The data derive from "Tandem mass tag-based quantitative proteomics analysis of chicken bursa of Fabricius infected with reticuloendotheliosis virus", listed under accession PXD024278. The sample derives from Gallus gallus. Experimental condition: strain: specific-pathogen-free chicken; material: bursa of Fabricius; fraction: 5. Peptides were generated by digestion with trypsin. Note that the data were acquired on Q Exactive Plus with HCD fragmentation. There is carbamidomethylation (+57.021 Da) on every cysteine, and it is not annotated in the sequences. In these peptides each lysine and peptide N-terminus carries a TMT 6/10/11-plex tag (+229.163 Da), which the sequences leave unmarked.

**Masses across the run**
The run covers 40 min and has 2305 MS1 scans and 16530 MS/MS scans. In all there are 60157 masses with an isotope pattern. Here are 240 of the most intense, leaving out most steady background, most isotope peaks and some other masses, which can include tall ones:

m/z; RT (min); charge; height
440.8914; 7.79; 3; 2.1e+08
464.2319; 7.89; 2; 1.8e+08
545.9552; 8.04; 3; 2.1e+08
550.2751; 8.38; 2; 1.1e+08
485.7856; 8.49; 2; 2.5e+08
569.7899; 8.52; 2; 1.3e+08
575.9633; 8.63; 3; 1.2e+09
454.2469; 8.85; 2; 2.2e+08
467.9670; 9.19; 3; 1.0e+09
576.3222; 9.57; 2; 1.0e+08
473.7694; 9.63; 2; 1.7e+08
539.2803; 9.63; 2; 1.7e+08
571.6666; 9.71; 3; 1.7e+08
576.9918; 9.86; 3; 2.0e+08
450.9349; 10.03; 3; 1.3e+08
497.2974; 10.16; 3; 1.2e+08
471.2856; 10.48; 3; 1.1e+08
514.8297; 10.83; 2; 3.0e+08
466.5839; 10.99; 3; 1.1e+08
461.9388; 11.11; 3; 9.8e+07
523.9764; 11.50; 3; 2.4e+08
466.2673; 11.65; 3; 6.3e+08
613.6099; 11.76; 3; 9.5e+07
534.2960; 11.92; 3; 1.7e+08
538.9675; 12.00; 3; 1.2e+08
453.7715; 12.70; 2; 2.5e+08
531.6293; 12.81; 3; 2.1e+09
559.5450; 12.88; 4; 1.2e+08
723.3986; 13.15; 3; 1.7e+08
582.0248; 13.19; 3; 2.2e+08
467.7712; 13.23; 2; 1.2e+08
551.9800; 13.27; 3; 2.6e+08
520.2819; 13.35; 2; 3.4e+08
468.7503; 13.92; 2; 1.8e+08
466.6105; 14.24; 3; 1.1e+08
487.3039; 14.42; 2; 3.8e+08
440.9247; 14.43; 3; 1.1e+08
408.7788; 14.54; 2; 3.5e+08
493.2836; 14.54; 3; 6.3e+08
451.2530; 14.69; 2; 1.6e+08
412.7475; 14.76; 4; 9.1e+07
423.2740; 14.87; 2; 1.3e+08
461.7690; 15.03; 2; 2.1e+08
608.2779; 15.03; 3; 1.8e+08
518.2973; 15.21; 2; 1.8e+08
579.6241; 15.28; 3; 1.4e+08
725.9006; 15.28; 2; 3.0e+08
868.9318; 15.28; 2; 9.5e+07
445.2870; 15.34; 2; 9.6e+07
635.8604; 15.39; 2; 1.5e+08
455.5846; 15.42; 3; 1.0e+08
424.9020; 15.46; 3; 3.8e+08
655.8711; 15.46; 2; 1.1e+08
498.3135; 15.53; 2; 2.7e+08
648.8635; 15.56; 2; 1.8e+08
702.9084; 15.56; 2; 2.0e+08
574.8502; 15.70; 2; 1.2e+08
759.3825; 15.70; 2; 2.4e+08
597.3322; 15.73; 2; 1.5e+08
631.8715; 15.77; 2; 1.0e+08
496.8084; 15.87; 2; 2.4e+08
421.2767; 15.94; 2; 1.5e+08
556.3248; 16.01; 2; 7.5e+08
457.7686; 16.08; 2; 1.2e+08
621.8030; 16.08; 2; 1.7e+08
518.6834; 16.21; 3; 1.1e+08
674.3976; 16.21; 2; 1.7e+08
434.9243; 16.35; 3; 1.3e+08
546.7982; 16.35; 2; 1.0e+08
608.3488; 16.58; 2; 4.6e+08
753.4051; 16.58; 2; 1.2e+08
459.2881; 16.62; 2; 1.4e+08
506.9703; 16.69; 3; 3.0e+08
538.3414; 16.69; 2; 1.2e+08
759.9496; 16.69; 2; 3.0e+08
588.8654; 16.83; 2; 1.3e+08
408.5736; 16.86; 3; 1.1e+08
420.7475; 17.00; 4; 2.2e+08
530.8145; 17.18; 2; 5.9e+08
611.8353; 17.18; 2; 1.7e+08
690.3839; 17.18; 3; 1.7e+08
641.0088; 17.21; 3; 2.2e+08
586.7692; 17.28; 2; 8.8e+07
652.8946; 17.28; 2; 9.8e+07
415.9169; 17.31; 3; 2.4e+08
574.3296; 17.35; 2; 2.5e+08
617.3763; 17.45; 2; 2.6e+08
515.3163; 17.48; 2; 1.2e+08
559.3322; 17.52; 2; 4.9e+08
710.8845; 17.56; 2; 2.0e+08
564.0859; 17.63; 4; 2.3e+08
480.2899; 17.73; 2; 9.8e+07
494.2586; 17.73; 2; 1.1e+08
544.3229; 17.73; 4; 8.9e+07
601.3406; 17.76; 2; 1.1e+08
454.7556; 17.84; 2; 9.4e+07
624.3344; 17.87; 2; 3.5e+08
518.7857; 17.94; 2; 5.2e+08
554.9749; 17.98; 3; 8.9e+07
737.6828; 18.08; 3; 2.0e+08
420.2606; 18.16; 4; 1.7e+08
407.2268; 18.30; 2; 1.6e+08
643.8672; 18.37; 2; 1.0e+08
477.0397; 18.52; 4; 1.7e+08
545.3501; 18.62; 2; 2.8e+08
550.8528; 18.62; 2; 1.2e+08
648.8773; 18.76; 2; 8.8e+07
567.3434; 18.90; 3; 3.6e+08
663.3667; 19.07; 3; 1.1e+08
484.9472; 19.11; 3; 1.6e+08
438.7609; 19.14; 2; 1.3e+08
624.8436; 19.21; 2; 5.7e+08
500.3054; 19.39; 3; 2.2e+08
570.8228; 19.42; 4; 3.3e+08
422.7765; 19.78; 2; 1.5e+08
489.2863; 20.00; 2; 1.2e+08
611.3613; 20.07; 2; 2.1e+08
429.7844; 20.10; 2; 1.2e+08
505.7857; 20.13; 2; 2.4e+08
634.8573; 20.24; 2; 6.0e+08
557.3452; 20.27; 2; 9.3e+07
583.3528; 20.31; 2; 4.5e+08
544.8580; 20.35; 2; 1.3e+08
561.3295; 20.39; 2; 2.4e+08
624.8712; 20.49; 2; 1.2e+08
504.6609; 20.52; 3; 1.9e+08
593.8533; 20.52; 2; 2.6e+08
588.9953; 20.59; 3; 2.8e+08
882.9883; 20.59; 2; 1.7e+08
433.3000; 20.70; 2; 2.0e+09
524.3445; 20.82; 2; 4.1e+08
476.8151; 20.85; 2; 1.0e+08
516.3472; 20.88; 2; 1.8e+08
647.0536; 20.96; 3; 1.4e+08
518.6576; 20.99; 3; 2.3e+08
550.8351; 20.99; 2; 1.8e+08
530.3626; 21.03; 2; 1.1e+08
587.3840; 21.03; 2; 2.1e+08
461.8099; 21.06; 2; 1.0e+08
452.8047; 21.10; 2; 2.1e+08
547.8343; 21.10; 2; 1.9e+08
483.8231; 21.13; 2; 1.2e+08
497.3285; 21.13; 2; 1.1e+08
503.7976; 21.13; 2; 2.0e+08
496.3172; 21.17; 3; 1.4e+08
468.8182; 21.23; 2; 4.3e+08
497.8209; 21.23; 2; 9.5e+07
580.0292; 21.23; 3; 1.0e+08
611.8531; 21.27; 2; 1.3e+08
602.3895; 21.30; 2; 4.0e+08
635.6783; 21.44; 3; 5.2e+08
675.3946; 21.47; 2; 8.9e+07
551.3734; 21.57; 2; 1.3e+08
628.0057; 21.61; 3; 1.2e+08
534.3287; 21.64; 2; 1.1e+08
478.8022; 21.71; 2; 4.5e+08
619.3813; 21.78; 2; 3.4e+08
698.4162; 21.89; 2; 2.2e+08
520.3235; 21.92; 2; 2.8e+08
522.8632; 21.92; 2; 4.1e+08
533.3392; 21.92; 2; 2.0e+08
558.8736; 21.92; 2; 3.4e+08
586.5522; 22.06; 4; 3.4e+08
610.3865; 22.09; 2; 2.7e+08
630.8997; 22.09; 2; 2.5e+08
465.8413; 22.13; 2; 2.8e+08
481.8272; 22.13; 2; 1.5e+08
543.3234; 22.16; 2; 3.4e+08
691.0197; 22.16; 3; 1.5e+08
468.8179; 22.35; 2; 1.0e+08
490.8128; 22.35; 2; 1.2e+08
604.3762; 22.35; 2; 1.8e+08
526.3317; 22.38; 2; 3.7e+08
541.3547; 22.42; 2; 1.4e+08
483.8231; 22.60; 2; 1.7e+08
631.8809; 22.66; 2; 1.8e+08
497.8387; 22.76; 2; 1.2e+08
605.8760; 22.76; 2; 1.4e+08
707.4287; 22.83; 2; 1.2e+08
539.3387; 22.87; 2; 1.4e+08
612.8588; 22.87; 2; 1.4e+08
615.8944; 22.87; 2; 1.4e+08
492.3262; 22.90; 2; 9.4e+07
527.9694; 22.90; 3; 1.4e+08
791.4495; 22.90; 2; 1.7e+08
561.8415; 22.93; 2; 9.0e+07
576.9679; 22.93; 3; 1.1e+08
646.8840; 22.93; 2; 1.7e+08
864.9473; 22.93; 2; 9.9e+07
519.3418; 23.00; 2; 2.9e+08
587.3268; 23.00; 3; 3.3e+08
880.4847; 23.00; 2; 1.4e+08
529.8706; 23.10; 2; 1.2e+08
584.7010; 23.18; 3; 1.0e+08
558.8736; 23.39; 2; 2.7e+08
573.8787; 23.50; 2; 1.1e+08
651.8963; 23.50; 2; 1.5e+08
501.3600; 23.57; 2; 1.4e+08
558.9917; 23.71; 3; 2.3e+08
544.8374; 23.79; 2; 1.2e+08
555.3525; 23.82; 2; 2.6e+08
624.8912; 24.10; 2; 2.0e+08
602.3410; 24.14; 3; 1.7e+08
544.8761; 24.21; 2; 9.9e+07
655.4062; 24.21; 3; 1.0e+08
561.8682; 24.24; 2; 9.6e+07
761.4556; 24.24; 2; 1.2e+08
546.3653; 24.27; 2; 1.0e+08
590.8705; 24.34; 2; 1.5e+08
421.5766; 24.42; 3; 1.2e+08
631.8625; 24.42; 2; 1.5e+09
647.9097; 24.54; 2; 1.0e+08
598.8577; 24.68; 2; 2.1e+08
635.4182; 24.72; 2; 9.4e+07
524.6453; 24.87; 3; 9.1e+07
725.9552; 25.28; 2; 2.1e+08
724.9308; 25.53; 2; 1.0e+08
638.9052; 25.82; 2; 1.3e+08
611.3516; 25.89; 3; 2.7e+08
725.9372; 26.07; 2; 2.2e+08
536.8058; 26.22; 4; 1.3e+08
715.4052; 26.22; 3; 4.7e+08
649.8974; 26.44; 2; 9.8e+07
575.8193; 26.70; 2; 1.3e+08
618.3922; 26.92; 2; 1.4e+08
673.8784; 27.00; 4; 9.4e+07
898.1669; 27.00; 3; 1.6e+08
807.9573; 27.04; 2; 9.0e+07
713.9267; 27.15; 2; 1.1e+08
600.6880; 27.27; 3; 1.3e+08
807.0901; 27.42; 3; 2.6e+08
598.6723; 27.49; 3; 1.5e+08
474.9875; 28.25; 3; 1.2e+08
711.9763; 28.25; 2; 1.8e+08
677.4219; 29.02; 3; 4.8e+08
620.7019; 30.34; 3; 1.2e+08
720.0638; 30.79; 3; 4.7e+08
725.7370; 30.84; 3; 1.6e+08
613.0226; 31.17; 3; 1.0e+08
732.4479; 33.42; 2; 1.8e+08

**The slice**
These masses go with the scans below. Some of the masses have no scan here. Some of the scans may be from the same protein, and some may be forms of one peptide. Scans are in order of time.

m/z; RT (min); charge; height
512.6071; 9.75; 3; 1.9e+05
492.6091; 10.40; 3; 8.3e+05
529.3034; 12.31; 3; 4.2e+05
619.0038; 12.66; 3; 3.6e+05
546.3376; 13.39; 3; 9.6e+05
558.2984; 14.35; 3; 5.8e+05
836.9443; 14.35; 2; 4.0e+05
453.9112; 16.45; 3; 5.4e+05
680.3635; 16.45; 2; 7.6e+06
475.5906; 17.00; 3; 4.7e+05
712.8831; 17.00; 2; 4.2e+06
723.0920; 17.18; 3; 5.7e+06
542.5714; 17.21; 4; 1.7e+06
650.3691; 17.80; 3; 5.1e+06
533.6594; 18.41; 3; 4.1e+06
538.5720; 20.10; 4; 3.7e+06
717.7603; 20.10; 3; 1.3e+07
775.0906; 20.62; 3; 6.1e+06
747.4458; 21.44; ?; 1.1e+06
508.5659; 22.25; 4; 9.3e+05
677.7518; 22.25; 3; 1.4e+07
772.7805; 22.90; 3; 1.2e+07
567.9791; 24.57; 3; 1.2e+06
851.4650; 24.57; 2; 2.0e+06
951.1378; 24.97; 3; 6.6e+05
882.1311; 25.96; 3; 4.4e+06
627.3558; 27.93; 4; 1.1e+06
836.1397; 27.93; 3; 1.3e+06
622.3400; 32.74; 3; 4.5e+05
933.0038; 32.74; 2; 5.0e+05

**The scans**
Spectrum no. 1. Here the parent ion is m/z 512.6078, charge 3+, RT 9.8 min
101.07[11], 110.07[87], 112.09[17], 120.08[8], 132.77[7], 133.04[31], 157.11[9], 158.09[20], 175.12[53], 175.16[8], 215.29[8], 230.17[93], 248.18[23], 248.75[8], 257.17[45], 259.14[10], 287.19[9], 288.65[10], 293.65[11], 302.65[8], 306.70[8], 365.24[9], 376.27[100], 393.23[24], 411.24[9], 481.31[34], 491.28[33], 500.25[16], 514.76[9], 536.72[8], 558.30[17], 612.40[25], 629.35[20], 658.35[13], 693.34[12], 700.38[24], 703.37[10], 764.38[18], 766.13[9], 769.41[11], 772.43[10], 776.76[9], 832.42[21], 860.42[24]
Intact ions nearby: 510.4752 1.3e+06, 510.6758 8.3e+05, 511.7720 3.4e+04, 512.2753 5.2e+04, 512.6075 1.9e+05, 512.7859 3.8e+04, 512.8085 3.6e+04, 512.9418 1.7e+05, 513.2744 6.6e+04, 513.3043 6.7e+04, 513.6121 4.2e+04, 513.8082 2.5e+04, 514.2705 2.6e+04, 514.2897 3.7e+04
Interpretation: GM[+15.9949]TSAACVHK
Confidence: very high
Source protein: Copper-transporting ATPase 1 (ATP7A, A0A8V0YNC2)
Assigned peaks: 376.27 (y1); 257.17 (y2++); 612.40 (y3); 306.70 (y3++); 772.43 (y4); 287.19 (b1); 693.34 (b5); 764.38 (b6); 558.30 (b4-CH4SO); 629.35 (b5-CH4SO); 700.38 (b6-CH4SO); 860.42 (b7-CH4SO); 491.28 (parent-CH4SO+++); 110.07 (imm H); 133.04 (imm C(cam)); 230.17 (tag ion)

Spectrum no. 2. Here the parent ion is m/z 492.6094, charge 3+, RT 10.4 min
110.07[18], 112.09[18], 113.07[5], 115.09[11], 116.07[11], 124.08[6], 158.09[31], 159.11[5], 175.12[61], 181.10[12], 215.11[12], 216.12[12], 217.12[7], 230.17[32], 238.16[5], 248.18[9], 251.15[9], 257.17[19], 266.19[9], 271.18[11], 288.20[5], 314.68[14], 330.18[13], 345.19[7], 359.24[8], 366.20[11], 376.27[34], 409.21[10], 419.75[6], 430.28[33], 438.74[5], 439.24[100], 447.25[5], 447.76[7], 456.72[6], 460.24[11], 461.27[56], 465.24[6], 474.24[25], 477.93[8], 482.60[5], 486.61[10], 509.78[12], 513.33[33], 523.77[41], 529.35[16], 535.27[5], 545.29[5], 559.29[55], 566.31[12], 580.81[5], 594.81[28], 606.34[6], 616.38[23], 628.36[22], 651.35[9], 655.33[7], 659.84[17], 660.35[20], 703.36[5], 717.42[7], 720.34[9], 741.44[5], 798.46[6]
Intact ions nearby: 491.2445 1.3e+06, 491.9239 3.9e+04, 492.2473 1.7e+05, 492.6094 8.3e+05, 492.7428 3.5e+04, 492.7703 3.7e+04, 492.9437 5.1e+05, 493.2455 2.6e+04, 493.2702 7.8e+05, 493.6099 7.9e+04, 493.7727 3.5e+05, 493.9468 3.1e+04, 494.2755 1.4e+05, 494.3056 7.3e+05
Interpretation: DRGNSTSVAALR
Confidence: very high
Source protein: BCR activator of RhoGEF and GTPase (BCR, E1C0M5)
Assigned peaks: 175.12 (y1); 288.20 (y2); 359.24 (y3); 430.28 (y4); 529.35 (y5); 616.38 (y6); 566.31 (y11++); 345.19 (b1); 251.15 (b2++); 474.24 (b7++); 523.77 (b8++); 559.29 (b9++); 594.81 (b10++); 651.35 (b11++); 158.09 (y1-NH3); 271.18 (y2-NH3); 655.33 (b4-NH3); 465.24 (b7-H2O++); 486.61 (parent-H2O+++); 112.09 (imm R-NH3); 230.17 (tag ion)

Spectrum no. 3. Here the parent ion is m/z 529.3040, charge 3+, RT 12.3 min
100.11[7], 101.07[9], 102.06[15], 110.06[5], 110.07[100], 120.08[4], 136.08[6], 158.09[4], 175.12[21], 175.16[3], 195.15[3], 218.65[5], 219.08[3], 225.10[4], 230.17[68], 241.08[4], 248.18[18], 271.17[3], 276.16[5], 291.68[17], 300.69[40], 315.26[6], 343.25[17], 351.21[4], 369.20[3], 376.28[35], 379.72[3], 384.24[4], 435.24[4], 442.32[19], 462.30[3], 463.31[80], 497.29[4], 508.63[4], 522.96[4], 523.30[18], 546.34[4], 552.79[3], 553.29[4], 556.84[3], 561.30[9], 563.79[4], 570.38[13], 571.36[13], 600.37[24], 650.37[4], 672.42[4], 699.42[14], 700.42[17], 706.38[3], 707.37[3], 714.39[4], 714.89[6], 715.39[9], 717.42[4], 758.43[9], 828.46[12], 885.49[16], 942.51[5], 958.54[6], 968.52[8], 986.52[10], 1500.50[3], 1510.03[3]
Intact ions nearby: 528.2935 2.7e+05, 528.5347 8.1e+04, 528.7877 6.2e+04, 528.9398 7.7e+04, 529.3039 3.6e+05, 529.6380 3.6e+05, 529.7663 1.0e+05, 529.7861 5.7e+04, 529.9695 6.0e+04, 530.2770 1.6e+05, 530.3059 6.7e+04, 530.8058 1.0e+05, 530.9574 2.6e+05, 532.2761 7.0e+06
Interpretation: LVQEQ[+0.9840]GTHSK
Confidence: high
Other possibilities: LVQ[+0.9840]EQGTHSK (very low)
Source protein: Nonmuscle myosin heavy chain (Q02015)
Assigned peaks, assuming the first: 376.28 (y1); 463.31 (y2); 600.37 (y3); 300.69 (y3++); 351.21 (y4++); 758.43 (y5); 379.72 (y5++); 343.25 (b1); 442.32 (b2); 570.38 (b3); 699.42 (b4); 828.46 (b5); 885.49 (b6); 986.52 (b7); 291.68 (y3-H2O++); 435.24 (y6-H2O++); 563.79 (y8-H2O++); 968.52 (b7-H2O); 553.29 (b8-H2O++); 315.26 (a1); 958.54 (a7); 523.30 (parent-H2O+++); 225.10 (internal HS); 101.07 (imm Q); 102.06 (imm E); 110.07 (imm H); 230.17 (tag ion)

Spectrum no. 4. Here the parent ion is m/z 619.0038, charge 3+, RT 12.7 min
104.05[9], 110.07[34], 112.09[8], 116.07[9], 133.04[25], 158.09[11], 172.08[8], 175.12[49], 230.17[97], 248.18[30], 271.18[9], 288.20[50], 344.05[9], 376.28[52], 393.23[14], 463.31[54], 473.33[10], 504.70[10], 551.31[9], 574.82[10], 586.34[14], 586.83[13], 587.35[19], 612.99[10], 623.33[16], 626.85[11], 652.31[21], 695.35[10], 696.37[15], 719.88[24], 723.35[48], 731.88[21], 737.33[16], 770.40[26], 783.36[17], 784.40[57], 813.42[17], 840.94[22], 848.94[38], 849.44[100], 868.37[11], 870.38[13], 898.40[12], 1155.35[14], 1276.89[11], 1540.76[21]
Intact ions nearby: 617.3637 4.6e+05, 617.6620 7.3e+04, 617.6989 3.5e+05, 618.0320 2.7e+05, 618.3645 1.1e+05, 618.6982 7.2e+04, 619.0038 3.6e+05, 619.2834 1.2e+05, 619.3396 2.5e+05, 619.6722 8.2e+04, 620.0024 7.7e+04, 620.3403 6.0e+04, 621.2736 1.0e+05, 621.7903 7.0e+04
Interpretation: YAGGETSKGEELR
Confidence: high
Source protein: Zinc finger MYM-type containing 3 (ZMYM3, A0A8V0YSQ8)
Assigned peaks: 175.12 (y1); 288.20 (y2); 574.82 (y8++); 696.37 (y11++); 731.88 (y12++); 393.23 (b1); 626.85 (b8++); 719.88 (b10++); 784.40 (b11++); 840.94 (b12++); 158.09 (y1-NH3); 271.18 (y2-NH3); 612.99 (parent-H2O+++); 112.09 (imm R-NH3); 230.17 (tag ion)

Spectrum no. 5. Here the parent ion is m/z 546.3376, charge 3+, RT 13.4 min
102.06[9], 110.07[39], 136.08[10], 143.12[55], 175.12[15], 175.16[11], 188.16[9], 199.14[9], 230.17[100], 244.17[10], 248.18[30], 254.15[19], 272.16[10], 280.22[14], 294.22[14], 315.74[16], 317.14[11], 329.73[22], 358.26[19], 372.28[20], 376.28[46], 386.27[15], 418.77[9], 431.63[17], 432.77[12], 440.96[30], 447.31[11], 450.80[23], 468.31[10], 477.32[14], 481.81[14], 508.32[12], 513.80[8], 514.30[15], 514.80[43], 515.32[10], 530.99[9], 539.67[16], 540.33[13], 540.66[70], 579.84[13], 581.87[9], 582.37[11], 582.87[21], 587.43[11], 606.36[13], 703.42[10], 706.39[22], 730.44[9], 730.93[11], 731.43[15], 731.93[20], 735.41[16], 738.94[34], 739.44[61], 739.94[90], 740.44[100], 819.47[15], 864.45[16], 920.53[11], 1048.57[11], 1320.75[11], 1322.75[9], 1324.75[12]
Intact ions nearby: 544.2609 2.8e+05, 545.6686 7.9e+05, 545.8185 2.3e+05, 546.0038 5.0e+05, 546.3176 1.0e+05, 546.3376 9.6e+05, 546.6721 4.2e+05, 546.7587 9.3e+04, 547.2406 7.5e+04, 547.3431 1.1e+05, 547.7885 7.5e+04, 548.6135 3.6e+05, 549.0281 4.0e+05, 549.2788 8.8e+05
Interpretation: KAIEEETK picked at isotope +2
Confidence: very high
Source protein: Nonmuscle myosin heavy chain (Q02015)
Assigned peaks: 376.28 (y1); 477.32 (y2); 606.36 (y3); 735.41 (y4); 864.45 (y5); 1048.57 (y7); 587.43 (b1); 294.22 (b1++); 329.73 (b2++); 450.80 (b4++); 515.32 (b5++); 579.84 (b6++); 539.67 (parent-H2O+++); 102.06 (imm E); 230.17 (tag ion)

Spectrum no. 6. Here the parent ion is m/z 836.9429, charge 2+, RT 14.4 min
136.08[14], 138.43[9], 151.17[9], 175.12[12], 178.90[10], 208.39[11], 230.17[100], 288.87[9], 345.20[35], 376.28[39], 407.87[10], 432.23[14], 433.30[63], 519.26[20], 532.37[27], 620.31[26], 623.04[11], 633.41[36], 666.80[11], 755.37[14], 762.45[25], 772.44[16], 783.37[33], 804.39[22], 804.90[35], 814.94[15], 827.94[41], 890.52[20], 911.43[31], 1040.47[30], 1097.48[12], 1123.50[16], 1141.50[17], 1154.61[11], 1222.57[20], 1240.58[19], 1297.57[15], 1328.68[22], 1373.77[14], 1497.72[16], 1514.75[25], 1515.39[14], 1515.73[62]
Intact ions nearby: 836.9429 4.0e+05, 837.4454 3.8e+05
Interpretation: DSSTYQETVGK
Confidence: very high
Source protein: Coiled-coil domain containing 71 (CCDC71, A0A8V0ZSV6)
Assigned peaks: 376.28 (y1); 433.30 (y2); 532.37 (y3); 633.41 (y4); 762.45 (y5); 890.52 (y6); 1154.61 (y8); 1328.68 (y10); 345.20 (b1); 432.23 (b2); 519.26 (b3); 620.31 (b4); 783.37 (b5); 911.43 (b6); 1040.47 (b7); 1141.50 (b8); 1240.58 (b9); 1123.50 (b8-H2O); 1222.57 (b9-H2O); 755.37 (a5); 827.94 (parent-H2O++); 136.08 (imm Y); 230.17 (tag ion)

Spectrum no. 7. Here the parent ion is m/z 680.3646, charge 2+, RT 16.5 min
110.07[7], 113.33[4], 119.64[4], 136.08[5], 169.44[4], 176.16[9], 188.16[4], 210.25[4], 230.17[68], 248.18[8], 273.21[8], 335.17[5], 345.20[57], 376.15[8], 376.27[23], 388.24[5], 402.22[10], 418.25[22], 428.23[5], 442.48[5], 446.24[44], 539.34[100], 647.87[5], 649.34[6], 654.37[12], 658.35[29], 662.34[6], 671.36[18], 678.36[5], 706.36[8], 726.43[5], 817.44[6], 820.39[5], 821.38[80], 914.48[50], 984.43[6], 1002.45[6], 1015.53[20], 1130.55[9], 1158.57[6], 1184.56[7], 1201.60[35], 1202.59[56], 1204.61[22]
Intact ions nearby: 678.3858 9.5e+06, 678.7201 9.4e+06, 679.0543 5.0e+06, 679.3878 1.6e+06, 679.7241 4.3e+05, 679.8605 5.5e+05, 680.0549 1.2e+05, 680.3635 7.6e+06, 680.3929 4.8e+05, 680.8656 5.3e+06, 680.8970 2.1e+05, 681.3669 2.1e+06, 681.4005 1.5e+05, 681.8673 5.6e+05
Interpretation: DTPYDYK
Confidence: very high
Source protein: Serine/threonine-protein kinase 10 (STK10, F1NBT0)
Assigned peaks: 376.27 (y1); 539.34 (y2); 654.37 (y3); 914.48 (y5); 1015.53 (y6); 345.20 (b1); 446.24 (b2); 706.36 (b4); 821.38 (b5); 428.23 (b2-H2O); 418.25 (a2); 678.36 (a4); 671.36 (parent-H2O++); 376.15 (internal PYD); 136.08 (imm Y); 230.17 (tag ion)

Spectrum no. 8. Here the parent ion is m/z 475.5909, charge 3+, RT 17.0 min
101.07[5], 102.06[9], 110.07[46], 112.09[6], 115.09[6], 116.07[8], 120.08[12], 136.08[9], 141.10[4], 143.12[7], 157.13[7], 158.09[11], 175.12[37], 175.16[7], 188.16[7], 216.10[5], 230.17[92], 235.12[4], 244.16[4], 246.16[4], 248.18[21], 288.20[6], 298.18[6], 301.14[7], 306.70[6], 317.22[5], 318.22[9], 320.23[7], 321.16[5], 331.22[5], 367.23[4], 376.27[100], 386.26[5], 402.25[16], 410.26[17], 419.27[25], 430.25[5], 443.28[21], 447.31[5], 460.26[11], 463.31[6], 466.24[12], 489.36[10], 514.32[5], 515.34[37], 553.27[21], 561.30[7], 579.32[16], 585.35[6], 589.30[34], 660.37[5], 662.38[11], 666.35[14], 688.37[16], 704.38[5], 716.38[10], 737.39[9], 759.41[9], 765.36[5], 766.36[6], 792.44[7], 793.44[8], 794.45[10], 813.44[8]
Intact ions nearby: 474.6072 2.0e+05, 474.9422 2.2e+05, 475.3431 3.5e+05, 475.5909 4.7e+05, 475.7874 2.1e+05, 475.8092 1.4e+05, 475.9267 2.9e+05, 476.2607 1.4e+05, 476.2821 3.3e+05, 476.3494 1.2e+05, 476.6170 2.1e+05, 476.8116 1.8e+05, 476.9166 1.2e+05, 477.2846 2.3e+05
Interpretation: TEEVALSQYR
Confidence: very high
Source protein: Spermatogenesis-defective protein 39 homolog (VIPAS39, A0A8V0XQP5)
Assigned peaks: 175.12 (y1); 466.24 (y3); 553.27 (y4); 666.35 (y5); 737.39 (y6); 331.22 (b1); 460.26 (b2); 589.30 (b3); 688.37 (b4); 759.41 (b5); 158.09 (y1-NH3); 321.16 (y2-NH3); 561.30 (a3); 660.37 (a4); 101.07 (imm Q); 102.06 (imm E); 112.09 (imm R-NH3); 136.08 (imm Y); 230.17 (tag ion)

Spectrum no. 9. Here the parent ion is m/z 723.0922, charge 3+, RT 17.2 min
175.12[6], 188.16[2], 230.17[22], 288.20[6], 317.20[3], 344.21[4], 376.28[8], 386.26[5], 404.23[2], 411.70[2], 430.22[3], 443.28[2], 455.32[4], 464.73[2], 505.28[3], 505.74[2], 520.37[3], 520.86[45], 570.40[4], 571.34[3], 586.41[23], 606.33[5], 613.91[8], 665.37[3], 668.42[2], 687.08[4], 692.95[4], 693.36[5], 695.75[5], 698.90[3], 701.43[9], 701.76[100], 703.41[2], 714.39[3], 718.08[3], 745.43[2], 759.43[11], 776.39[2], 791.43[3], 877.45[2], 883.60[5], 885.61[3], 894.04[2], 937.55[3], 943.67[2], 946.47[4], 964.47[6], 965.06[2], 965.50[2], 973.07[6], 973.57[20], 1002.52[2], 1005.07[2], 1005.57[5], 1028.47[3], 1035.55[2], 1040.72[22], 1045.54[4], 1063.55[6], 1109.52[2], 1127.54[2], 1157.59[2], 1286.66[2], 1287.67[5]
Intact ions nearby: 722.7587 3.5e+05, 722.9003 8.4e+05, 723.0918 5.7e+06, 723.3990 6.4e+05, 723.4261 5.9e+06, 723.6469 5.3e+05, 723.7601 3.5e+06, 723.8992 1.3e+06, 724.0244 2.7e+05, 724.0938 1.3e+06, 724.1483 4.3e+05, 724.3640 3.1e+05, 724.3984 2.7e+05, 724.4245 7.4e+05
Interpretation: SSTTSM[+15.9949]TSVPKPLK
Confidence: very high
Source protein: 26S proteasome non-ATPase regulatory subunit 2 (PSMD2, A0A8V0YQY8)
Assigned peaks: 376.28 (y1); 586.41 (y3); 943.67 (y4); 1040.72 (y5); 520.86 (y5++); 570.40 (y6++); 613.91 (y7++); 317.20 (b1); 404.23 (b2); 505.28 (b3); 606.33 (b4); 693.36 (b5); 1028.47 (b8); 1127.54 (b9); 791.43 (b11++); 877.45 (b7-CH4SO); 1063.55 (b9-CH4SO); 1109.52 (b9-H2O); 665.37 (a5); 701.76 (parent-CH4SO+++); 230.17 (tag ion)

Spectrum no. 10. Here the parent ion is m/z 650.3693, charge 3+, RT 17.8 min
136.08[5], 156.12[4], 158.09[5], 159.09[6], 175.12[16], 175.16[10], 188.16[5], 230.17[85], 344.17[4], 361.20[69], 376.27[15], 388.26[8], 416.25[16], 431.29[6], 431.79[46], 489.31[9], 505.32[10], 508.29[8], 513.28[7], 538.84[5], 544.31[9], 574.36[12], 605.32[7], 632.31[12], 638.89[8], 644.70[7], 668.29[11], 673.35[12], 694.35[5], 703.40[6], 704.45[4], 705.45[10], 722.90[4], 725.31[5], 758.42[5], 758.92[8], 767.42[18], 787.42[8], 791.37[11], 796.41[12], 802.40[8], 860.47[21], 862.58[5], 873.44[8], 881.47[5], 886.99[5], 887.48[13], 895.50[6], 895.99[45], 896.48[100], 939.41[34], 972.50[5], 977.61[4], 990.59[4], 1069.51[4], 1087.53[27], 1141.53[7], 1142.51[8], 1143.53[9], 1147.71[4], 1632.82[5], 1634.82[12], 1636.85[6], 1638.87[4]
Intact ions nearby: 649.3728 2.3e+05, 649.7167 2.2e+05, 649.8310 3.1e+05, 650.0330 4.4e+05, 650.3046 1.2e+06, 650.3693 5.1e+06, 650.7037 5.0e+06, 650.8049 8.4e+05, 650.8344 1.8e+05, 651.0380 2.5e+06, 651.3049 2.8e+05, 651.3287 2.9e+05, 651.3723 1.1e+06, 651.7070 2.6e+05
Interpretation: WQEEAVDKEK
Confidence: very high
Source protein: WW domain-binding protein 4 (WBP4, Q5F457)
Assigned peaks: 376.27 (y1); 505.32 (y2); 862.58 (y3); 431.79 (y3++); 977.61 (y4); 489.31 (y4++); 538.84 (y5++); 1147.71 (y6); 574.36 (y6++); 638.89 (y7++); 703.40 (y8++); 767.42 (y9++); 416.25 (b1); 544.31 (b2); 673.35 (b3); 802.40 (b4); 873.44 (b5); 972.50 (b6); 1087.53 (b7); 722.90 (b8++); 787.42 (b9++); 758.42 (y9-H2O++); 758.92 (y9-NH3++); 1069.51 (b7-H2O); 388.26 (a1); 644.70 (parent-NH3+++); 159.09 (imm W); 230.17 (tag ion)

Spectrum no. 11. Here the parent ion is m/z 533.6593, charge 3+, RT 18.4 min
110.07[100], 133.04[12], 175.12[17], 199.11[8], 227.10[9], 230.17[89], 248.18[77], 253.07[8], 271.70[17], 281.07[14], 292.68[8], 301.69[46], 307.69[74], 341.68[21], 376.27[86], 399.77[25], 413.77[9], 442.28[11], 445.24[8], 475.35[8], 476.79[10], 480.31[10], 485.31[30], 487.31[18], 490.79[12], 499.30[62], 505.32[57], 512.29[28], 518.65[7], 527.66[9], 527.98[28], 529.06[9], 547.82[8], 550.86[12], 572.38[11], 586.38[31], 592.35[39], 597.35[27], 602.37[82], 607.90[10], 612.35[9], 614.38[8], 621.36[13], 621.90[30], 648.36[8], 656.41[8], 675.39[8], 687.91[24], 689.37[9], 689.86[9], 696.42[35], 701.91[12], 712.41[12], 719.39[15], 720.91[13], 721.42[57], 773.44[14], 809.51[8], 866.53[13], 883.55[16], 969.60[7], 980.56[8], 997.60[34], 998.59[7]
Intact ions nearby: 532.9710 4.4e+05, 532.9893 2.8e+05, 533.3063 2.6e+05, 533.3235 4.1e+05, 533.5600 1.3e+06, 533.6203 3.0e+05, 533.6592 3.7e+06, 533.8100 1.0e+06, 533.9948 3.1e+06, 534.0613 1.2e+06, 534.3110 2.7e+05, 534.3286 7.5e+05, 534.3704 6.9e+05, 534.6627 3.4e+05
Interpretation: IRDVIGNPEK
Confidence: very high
Source protein: DIS3 homolog, exosome endoribonuclease and 3'-5' exoribonuclease (DIS3, A0A8V0X405)
Assigned peaks: 376.27 (y1); 505.32 (y2); 602.37 (y3); 301.69 (y3++); 773.44 (y5); 614.38 (b3); 307.69 (b3++); 413.77 (b5++); 883.55 (b6); 442.28 (b6++); 997.60 (b7); 499.30 (b7++); 547.82 (b8++); 612.35 (b9++); 487.31 (y2-H2O); 292.68 (y3-H2O++); 597.35 (b3-NH3); 696.42 (b4-NH3); 809.51 (b5-NH3); 866.53 (b6-NH3); 980.56 (b7-NH3); 490.79 (b7-NH3++); 969.60 (a7); 527.66 (parent-H2O+++); 527.98 (parent-NH3+++); 199.11 (internal PE-CO); 227.10 (internal PE); 230.17 (tag ion)

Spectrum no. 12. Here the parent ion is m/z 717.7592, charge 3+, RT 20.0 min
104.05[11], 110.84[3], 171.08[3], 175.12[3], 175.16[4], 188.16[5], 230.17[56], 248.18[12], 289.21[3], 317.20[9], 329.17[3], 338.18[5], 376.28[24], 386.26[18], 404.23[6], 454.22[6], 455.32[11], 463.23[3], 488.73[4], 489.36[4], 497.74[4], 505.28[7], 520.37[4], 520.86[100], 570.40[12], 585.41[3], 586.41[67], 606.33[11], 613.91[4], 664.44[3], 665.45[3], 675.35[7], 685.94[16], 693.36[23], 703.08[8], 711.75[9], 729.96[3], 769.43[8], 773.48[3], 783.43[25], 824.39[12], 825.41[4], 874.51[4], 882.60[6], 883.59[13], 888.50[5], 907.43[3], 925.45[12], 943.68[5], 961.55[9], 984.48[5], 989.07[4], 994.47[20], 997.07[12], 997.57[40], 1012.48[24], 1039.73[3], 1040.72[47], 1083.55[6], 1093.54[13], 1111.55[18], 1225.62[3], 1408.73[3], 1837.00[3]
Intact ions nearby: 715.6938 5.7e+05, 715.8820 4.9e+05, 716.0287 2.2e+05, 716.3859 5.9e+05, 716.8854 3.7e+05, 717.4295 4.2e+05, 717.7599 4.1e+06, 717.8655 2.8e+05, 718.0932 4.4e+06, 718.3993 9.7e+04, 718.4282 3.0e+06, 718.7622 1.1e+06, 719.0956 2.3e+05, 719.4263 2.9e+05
Relative to scan 9, this peptide measures about 16.00 Da lighter. Shared peaks include that scan's b5, y1, y3, y4, y5, y5++, y6++ and y7++. Moved by the same mass, divided by the ion's charge: that scan's b8 to 1012.48, b9 to 1111.55, b11++ to 783.43.
Interpretation: SSTTSMTSVPKPLK
Confidence: very high
Source protein: 26S proteasome non-ATPase regulatory subunit 2 (PSMD2, A0A8V0YQY8)
Assigned peaks: 376.28 (y1); 489.36 (y2); 586.41 (y3); 943.68 (y4); 1040.72 (y5); 520.86 (y5++); 570.40 (y6++); 613.91 (y7++); 664.44 (y8++); 729.96 (y9++); 773.48 (y10++); 317.20 (b1); 404.23 (b2); 505.28 (b3); 606.33 (b4); 693.36 (b5); 925.45 (b7); 1012.48 (b8); 1111.55 (b9); 783.43 (b11++); 888.50 (b13++); 675.35 (b5-H2O); 907.43 (b7-H2O); 994.47 (b8-H2O); 1093.54 (b9-H2O); 289.21 (a1); 984.48 (a8); 1083.55 (a9); 711.75 (parent-H2O+++); 455.32 (internal PK); 665.45 (internal PKPL); 104.05 (imm M); 230.17 (tag ion)

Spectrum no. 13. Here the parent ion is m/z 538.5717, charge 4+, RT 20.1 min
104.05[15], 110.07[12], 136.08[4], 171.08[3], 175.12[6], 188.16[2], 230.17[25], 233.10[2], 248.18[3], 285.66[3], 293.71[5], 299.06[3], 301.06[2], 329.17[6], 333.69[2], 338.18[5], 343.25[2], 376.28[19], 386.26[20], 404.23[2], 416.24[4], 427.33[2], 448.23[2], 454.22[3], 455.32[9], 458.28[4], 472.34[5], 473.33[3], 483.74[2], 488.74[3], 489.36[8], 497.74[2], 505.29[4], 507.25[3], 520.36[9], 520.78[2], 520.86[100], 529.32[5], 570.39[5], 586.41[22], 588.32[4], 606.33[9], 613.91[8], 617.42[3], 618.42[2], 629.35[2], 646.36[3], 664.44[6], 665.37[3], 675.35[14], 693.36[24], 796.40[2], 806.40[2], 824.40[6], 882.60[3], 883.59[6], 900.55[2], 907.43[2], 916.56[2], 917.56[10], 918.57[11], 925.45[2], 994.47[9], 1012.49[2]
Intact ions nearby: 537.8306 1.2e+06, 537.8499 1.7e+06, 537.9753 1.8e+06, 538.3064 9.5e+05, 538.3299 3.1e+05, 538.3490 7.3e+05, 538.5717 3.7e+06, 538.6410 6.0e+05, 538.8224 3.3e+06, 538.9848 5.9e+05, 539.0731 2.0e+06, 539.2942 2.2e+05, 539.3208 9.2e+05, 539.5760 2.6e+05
Same neutral mass as scan 12, in a different charge state and at about the same time. Shared peaks include scan 12's b8, y1, y2, y3, y5++, y6++, y7++ and y8++.
Interpretation: SSTTSMTSVPKPLK
Confidence: very high
Source protein: 26S proteasome non-ATPase regulatory subunit 2 (PSMD2, A0A8V0YQY8)
Assigned peaks: 376.28 (y1); 489.36 (y2); 586.41 (y3); 293.71 (y3++); 472.34 (y4++); 520.86 (y5++); 570.39 (y6++); 613.91 (y7++); 664.44 (y8++); 404.23 (b2); 505.29 (b3); 606.33 (b4); 693.36 (b5); 824.40 (b6); 925.45 (b7); 1012.49 (b8); 588.32 (b4-H2O); 675.35 (b5-H2O); 907.43 (b7-H2O); 994.47 (b8-H2O); 665.37 (a5); 796.40 (a6); 233.10 (internal MT); 455.32 (internal PK); 104.05 (imm M); 230.17 (tag ion)

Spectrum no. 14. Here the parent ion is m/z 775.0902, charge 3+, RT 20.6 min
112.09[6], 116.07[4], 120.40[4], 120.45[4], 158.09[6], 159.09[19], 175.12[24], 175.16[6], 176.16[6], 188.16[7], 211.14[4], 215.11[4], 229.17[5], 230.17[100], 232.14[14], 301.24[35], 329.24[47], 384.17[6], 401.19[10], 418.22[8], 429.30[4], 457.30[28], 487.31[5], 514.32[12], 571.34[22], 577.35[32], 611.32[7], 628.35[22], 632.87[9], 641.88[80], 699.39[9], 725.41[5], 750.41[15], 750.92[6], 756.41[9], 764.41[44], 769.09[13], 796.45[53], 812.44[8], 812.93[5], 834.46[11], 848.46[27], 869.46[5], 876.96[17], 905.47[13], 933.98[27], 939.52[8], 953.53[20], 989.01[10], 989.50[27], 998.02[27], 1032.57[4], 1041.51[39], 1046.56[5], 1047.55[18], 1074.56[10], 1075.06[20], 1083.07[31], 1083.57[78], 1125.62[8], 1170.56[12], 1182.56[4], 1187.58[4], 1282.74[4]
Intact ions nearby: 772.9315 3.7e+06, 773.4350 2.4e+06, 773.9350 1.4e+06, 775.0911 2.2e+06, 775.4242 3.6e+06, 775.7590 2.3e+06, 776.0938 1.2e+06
Interpretation: VQGGPGSGGDEKPAPLWGR
Confidence: very high
Source protein: 26S proteasome non-ATPase regulatory subunit 2 (PSMD2, A0A8V0YQY8)
Assigned peaks: 175.12 (y1); 232.14 (y2); 418.22 (y3); 628.35 (y5); 699.39 (y6); 796.45 (y7); 577.35 (y8++); 1282.74 (y9); 641.88 (y9++); 756.41 (y12++); 876.96 (y15++); 905.47 (y16++); 933.98 (y17++); 998.02 (y18++); 329.24 (b1); 457.30 (b2); 514.32 (b3); 571.34 (b4); 725.41 (b6); 812.44 (b7); 869.46 (b8); 1041.51 (b10); 1170.56 (b11); 764.41 (b12++); 812.93 (b13++); 848.46 (b14++); 953.53 (b16++); 1046.56 (b17++); 1075.06 (b18++); 158.09 (y1-NH3); 215.11 (y2-NH3); 401.19 (y3-NH3); 611.32 (y5-NH3); 632.87 (y9-H2O++); 989.01 (y18-H2O++); 989.50 (y18-NH3++); 301.24 (a1); 429.30 (a2); 769.09 (parent-H2O+++); 211.14 (internal PL); 487.31 (internal EK); 112.09 (imm R-NH3); 159.09 (imm W); 230.17 (tag ion)

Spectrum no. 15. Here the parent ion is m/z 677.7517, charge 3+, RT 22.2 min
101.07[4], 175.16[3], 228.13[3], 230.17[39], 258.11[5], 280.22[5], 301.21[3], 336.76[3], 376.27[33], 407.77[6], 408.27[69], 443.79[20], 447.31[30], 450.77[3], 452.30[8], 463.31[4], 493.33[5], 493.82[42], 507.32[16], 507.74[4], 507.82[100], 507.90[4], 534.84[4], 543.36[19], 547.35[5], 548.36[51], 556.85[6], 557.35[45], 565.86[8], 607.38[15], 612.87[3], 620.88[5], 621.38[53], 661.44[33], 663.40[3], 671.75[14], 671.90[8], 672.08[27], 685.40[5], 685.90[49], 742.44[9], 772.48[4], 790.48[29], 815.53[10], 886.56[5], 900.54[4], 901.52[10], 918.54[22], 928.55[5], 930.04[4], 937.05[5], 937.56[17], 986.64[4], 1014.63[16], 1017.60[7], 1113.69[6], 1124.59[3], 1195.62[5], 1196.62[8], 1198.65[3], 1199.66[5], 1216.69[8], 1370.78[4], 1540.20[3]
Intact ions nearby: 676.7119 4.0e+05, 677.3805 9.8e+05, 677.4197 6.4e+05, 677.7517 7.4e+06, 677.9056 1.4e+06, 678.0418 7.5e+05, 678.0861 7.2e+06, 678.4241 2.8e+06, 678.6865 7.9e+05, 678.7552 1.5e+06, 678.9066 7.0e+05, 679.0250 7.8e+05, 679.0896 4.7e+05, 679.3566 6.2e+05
Interpretation: KLDAQVQELTAK
Confidence: very high
Source protein: Nonmuscle myosin heavy chain (Q02015)
Assigned peaks: 376.27 (y1); 447.31 (y2); 548.36 (y3); 661.44 (y4); 790.48 (y5); 918.54 (y6); 1017.60 (y7); 1216.69 (y9); 815.53 (b3); 408.27 (b3++); 886.56 (b4); 443.79 (b4++); 1014.63 (b5); 507.82 (b5++); 1113.69 (b6); 557.35 (b6++); 621.38 (b7++); 1370.78 (b8); 685.90 (b8++); 742.44 (b9++); 772.48 (y5-H2O); 900.54 (y6-H2O); 901.52 (y6-NH3); 450.77 (y6-H2O++); 1199.66 (y9-NH3); 612.87 (b7-NH3++); 671.75 (parent-H2O+++); 672.08 (parent-NH3+++); 228.13 (internal QV); 258.11 (internal QE); 101.07 (imm Q); 230.17 (tag ion)

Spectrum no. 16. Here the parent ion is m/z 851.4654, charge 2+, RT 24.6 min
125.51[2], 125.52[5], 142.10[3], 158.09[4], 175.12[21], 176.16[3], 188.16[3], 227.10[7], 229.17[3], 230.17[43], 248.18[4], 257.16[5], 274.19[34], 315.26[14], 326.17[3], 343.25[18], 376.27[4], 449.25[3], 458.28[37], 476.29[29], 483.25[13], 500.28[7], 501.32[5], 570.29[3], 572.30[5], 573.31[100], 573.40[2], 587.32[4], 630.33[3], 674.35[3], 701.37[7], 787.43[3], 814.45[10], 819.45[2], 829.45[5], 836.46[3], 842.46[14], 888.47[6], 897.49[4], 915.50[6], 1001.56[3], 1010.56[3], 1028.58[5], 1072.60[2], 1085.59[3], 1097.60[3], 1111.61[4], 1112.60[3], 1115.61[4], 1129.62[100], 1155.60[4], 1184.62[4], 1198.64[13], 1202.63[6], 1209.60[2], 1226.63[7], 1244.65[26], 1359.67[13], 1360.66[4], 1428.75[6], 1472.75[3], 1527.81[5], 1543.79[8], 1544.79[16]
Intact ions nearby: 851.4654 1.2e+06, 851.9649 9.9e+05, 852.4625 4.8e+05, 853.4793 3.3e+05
Interpretation: IDN[+0.9840]GALTLSSPEVR
Confidence: very high
Source protein: DIS3 homolog, exosome endoribonuclease and 3'-5' exoribonuclease (DIS3, A0A8V0X405)
Assigned peaks: 175.12 (y1); 274.19 (y2); 500.28 (y4); 587.32 (y5); 674.35 (y6); 787.43 (y7); 888.47 (y8); 1001.56 (y9); 1072.60 (y10); 1129.62 (y11); 1244.65 (y12); 1359.67 (y13); 343.25 (b1); 458.28 (b2); 573.31 (b3); 630.33 (b4); 701.37 (b5); 814.45 (b6); 915.50 (b7); 1028.58 (b8); 1115.61 (b9); 1202.63 (b10); 1428.75 (b12); 1527.81 (b13); 158.09 (y1-NH3); 257.16 (y2-NH3); 483.25 (y4-NH3); 570.29 (y5-NH3); 1111.61 (y11-H2O); 1112.60 (y11-NH3); 1226.63 (y12-H2O); 897.49 (b7-H2O); 1097.60 (b9-H2O); 315.26 (a1); 842.46 (parent-H2O++); 227.10 (internal PE); 326.17 (internal PEV); 230.17 (tag ion)

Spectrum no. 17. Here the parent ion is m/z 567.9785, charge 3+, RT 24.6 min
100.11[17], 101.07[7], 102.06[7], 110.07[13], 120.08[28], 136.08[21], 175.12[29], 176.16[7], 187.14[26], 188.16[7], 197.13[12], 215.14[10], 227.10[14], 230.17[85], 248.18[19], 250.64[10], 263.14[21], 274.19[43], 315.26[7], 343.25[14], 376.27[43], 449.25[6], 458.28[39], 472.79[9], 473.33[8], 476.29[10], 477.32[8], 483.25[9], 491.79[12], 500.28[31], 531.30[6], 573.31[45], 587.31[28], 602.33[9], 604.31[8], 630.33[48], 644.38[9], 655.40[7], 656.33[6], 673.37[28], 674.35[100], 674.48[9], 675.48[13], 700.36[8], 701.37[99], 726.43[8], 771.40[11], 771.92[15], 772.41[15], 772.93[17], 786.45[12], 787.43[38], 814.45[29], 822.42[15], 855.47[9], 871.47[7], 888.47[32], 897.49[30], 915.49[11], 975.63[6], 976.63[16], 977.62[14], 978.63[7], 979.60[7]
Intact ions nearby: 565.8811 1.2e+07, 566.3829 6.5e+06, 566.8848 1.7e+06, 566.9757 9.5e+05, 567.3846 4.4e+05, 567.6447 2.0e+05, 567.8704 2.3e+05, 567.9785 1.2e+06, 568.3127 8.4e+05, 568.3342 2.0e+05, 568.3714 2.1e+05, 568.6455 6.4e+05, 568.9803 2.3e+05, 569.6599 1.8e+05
The same neutral mass as scan 16, at another charge and at about the same time. Shared peaks include scan 16's b7, y1, y2, y4, y5, y6, y7 and y8.
Interpretation: IDN[+0.9840]GALTLSSPEVR
Confidence: very high
Source protein: DIS3 homolog, exosome endoribonuclease and 3'-5' exoribonuclease (DIS3, A0A8V0X405)
Assigned peaks: 175.12 (y1); 274.19 (y2); 500.28 (y4); 250.64 (y4++); 587.31 (y5); 674.35 (y6); 787.43 (y7); 888.47 (y8); 343.25 (b1); 458.28 (b2); 573.31 (b3); 630.33 (b4); 701.37 (b5); 814.45 (b6); 915.49 (b7); 483.25 (y4-NH3); 656.33 (y6-H2O); 897.49 (b7-H2O); 315.26 (a1); 602.33 (a4); 673.37 (a5); 786.45 (a6); 187.14 (internal LT-CO); 197.13 (internal LT-H2O); 215.14 (internal LT); 227.10 (internal PE); 102.06 (imm E); 230.17 (tag ion)

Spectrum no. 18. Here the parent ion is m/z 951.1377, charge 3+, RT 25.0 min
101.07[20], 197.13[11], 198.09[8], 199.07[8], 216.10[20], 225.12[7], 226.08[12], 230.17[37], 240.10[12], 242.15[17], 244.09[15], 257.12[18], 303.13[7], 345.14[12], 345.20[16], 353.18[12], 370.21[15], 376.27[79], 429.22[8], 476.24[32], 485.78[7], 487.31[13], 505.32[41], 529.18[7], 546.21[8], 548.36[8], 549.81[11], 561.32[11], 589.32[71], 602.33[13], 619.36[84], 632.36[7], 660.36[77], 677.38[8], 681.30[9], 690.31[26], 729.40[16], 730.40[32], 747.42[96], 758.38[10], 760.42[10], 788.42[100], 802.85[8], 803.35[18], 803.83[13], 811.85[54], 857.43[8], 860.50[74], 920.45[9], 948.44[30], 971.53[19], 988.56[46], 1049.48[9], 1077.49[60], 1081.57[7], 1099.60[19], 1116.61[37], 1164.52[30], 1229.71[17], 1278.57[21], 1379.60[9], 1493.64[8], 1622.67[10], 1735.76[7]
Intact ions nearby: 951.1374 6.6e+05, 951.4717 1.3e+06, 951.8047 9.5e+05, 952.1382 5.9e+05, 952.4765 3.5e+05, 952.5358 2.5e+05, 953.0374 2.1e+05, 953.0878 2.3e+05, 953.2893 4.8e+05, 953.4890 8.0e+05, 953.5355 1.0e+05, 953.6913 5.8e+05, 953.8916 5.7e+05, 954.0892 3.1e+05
Interpretation: DMLAQCESNTNELQQLQNEK
Confidence: very high
Source protein: Serine/threonine-protein kinase 10 (STK10, F1NBT0)
Assigned peaks: 376.27 (y1); 505.32 (y2); 619.36 (y3); 747.42 (y4); 860.50 (y5); 988.56 (y6); 1116.61 (y7); 1229.71 (y8); 345.20 (b1); 476.24 (b2); 589.32 (b3); 660.36 (b4); 788.42 (b5); 948.44 (b6); 1077.49 (b7); 1164.52 (b8); 1278.57 (b9); 1379.60 (b10); 1493.64 (b11); 1735.76 (b13); 487.31 (y2-H2O); 602.33 (y3-NH3); 729.40 (y4-H2O); 730.40 (y4-NH3); 971.53 (y6-NH3); 485.78 (y6-H2O++); 1099.60 (y7-NH3); 549.81 (y7-H2O++); 561.32 (a3); 632.36 (a4); 760.42 (a5); 920.45 (a6); 198.09 (internal NT-H2O); 216.10 (internal NT); 226.08 (internal NE-H2O); 242.15 (internal LQ); 244.09 (internal NE); 257.12 (internal QQ); 303.13 (internal SNT); 345.14 (internal TNE); 370.21 (internal LQQ); 101.07 (imm Q); 230.17 (tag ion)

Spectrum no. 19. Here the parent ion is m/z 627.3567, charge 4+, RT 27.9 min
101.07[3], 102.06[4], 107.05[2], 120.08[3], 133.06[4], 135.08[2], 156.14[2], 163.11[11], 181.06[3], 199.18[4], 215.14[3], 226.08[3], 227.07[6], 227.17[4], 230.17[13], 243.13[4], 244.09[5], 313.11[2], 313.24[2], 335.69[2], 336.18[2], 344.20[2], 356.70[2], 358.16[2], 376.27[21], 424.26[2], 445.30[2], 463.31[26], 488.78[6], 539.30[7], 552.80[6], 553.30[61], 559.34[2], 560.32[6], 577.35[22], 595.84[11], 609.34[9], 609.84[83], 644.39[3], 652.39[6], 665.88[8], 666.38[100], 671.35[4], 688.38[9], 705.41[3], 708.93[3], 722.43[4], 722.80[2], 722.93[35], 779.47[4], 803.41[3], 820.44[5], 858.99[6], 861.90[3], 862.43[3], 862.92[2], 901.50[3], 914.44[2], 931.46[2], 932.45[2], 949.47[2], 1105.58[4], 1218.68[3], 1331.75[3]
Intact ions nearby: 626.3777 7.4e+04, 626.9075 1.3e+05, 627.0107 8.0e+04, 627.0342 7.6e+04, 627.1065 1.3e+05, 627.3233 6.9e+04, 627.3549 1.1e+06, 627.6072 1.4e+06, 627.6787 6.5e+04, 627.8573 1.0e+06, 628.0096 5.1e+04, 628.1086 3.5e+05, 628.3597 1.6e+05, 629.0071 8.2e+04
Interpretation: KMEEEILLLEDQNSK
Confidence: very high
Source protein: Nonmuscle myosin heavy chain (Q02015)
Assigned peaks: 376.27 (y1); 463.31 (y2); 577.35 (y3); 705.41 (y4); 820.44 (y5); 949.47 (y6); 424.26 (b3++); 488.78 (b4++); 1105.58 (b5); 553.30 (b5++); 1218.68 (b6); 609.84 (b6++); 1331.75 (b7); 666.38 (b7++); 722.93 (b8++); 779.47 (b9++); 901.50 (b11++); 445.30 (y2-H2O); 559.34 (y3-H2O); 560.32 (y3-NH3); 688.38 (y4-NH3); 344.20 (y4-H2O++); 803.41 (y5-NH3); 931.46 (y6-H2O); 932.45 (y6-NH3); 199.18 (internal IL-CO); 215.14 (internal EI-CO); 227.17 (internal IL); 243.13 (internal EI); 244.09 (internal DQ); 358.16 (internal LED); 101.07 (imm Q); 102.06 (imm E); 230.17 (tag ion)

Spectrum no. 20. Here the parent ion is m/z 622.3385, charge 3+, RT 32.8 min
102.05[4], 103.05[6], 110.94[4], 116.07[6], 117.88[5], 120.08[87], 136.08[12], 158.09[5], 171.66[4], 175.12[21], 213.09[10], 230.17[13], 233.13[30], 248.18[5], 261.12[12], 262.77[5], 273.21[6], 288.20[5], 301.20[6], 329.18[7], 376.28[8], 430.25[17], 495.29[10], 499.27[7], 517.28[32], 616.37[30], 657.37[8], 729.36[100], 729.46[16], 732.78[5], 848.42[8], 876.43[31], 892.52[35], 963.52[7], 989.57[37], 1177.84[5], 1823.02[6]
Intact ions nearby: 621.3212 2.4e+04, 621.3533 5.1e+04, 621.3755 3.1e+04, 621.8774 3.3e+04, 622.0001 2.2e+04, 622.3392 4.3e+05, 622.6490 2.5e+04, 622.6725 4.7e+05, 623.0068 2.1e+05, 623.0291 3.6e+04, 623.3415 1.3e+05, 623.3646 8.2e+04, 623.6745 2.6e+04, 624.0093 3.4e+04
Interpretation: AESPDFPYLNTLLR
Confidence: very high
Source protein: DIS3 homolog, exosome endoribonuclease and 3'-5' exoribonuclease (DIS3, A0A8V0X405)
Assigned peaks: 175.12 (y1); 288.20 (y2); 616.37 (y5); 729.46 (y6); 892.52 (y7); 989.57 (y8); 495.29 (y8++); 301.20 (b1); 430.25 (b2); 517.28 (b3); 729.36 (b5); 876.43 (b6); 158.09 (y1-NH3); 499.27 (b3-H2O); 273.21 (a1); 213.09 (internal PD); 233.13 (internal PY-CO); 261.12 (internal PY); 329.18 (internal LNT); 102.05 (imm E); 120.08 (imm F); 136.08 (imm Y); 230.17 (tag ion)

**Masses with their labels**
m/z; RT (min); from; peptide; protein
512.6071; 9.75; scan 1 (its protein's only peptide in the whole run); GM[+15.9949]TSAACVHK; ATP7A (rests on one peptide)
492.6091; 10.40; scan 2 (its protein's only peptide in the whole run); DRGNSTSVAALR; BCR (rests on one peptide)
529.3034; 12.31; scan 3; LVQEQ[+0.9840]GTHSK (site uncertain); Nonmuscle myosin heavy chain (Q02015)
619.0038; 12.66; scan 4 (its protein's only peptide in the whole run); YAGGETSKGEELR; ZMYM3 (rests on one peptide)
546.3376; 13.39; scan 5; KAIEEETK picked at isotope +2; Nonmuscle myosin heavy chain (Q02015)
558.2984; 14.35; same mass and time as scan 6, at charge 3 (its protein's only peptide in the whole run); DSSTYQETVGK; CCDC71 (rests on one peptide)
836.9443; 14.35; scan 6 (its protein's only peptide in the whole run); DSSTYQETVGK; CCDC71 (rests on one peptide)
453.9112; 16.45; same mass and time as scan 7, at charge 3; DTPYDYK; STK10
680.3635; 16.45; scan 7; DTPYDYK; STK10
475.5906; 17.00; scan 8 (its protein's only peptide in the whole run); TEEVALSQYR; VIPAS39 (rests on one peptide)
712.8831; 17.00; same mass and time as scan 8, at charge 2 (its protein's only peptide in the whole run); TEEVALSQYR; VIPAS39 (rests on one peptide)
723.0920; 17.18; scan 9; SSTTSM[+15.9949]TSVPKPLK; PSMD2
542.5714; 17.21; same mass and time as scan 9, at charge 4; SSTTSM[+15.9949]TSVPKPLK; PSMD2
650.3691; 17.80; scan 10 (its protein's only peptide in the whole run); WQEEAVDKEK; WBP4 (rests on one peptide)
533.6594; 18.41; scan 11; IRDVIGNPEK; DIS3
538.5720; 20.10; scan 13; SSTTSMTSVPKPLK; PSMD2
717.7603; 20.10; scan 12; SSTTSMTSVPKPLK; PSMD2
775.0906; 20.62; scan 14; VQGGPGSGGDEKPAPLWGR; PSMD2
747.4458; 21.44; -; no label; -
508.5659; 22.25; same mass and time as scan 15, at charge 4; KLDAQVQELTAK; Nonmuscle myosin heavy chain (Q02015)
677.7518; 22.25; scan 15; KLDAQVQELTAK; Nonmuscle myosin heavy chain (Q02015)
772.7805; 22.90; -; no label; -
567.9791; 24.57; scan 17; IDN[+0.9840]GALTLSSPEVR; DIS3
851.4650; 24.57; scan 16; IDN[+0.9840]GALTLSSPEVR; DIS3
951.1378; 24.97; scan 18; DMLAQCESNTNELQQLQNEK; STK10
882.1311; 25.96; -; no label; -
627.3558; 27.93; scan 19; KMEEEILLLEDQNSK; Nonmuscle myosin heavy chain (Q02015)
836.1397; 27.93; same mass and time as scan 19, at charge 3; KMEEEILLLEDQNSK; Nonmuscle myosin heavy chain (Q02015)
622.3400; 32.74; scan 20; AESPDFPYLNTLLR; DIS3
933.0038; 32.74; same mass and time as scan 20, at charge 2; AESPDFPYLNTLLR; DIS3

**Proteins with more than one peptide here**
- Scans 3, 5, 15 and 19: 4 peptides of Nonmuscle myosin heavy chain (Q02015). These scans cover residues 553-562, 1003-1017, 1202-1209 and 1277-1288 of its 1997 residues.
- Scans 7 and 18: 2 peptides of Serine/threonine-protein kinase 10 (STK10, F1NBT0). These scans cover residues 211-217 and 869-888 of its 969 residues.
- Scans 9, 12, 13 and 14: 2 peptides of 26S proteasome non-ATPase regulatory subunit 2 (PSMD2, A0A8V0YQY8). These scans cover residues 12-30 and 84-97 of its 927 residues.
- Scans 11, 16, 17 and 20: 3 peptides of DIS3 homolog, exosome endoribonuclease and 3'-5' exoribonuclease (DIS3, A0A8V0X405). These scans cover residues 110-119, 590-603 and 693-706 of its 925 residues.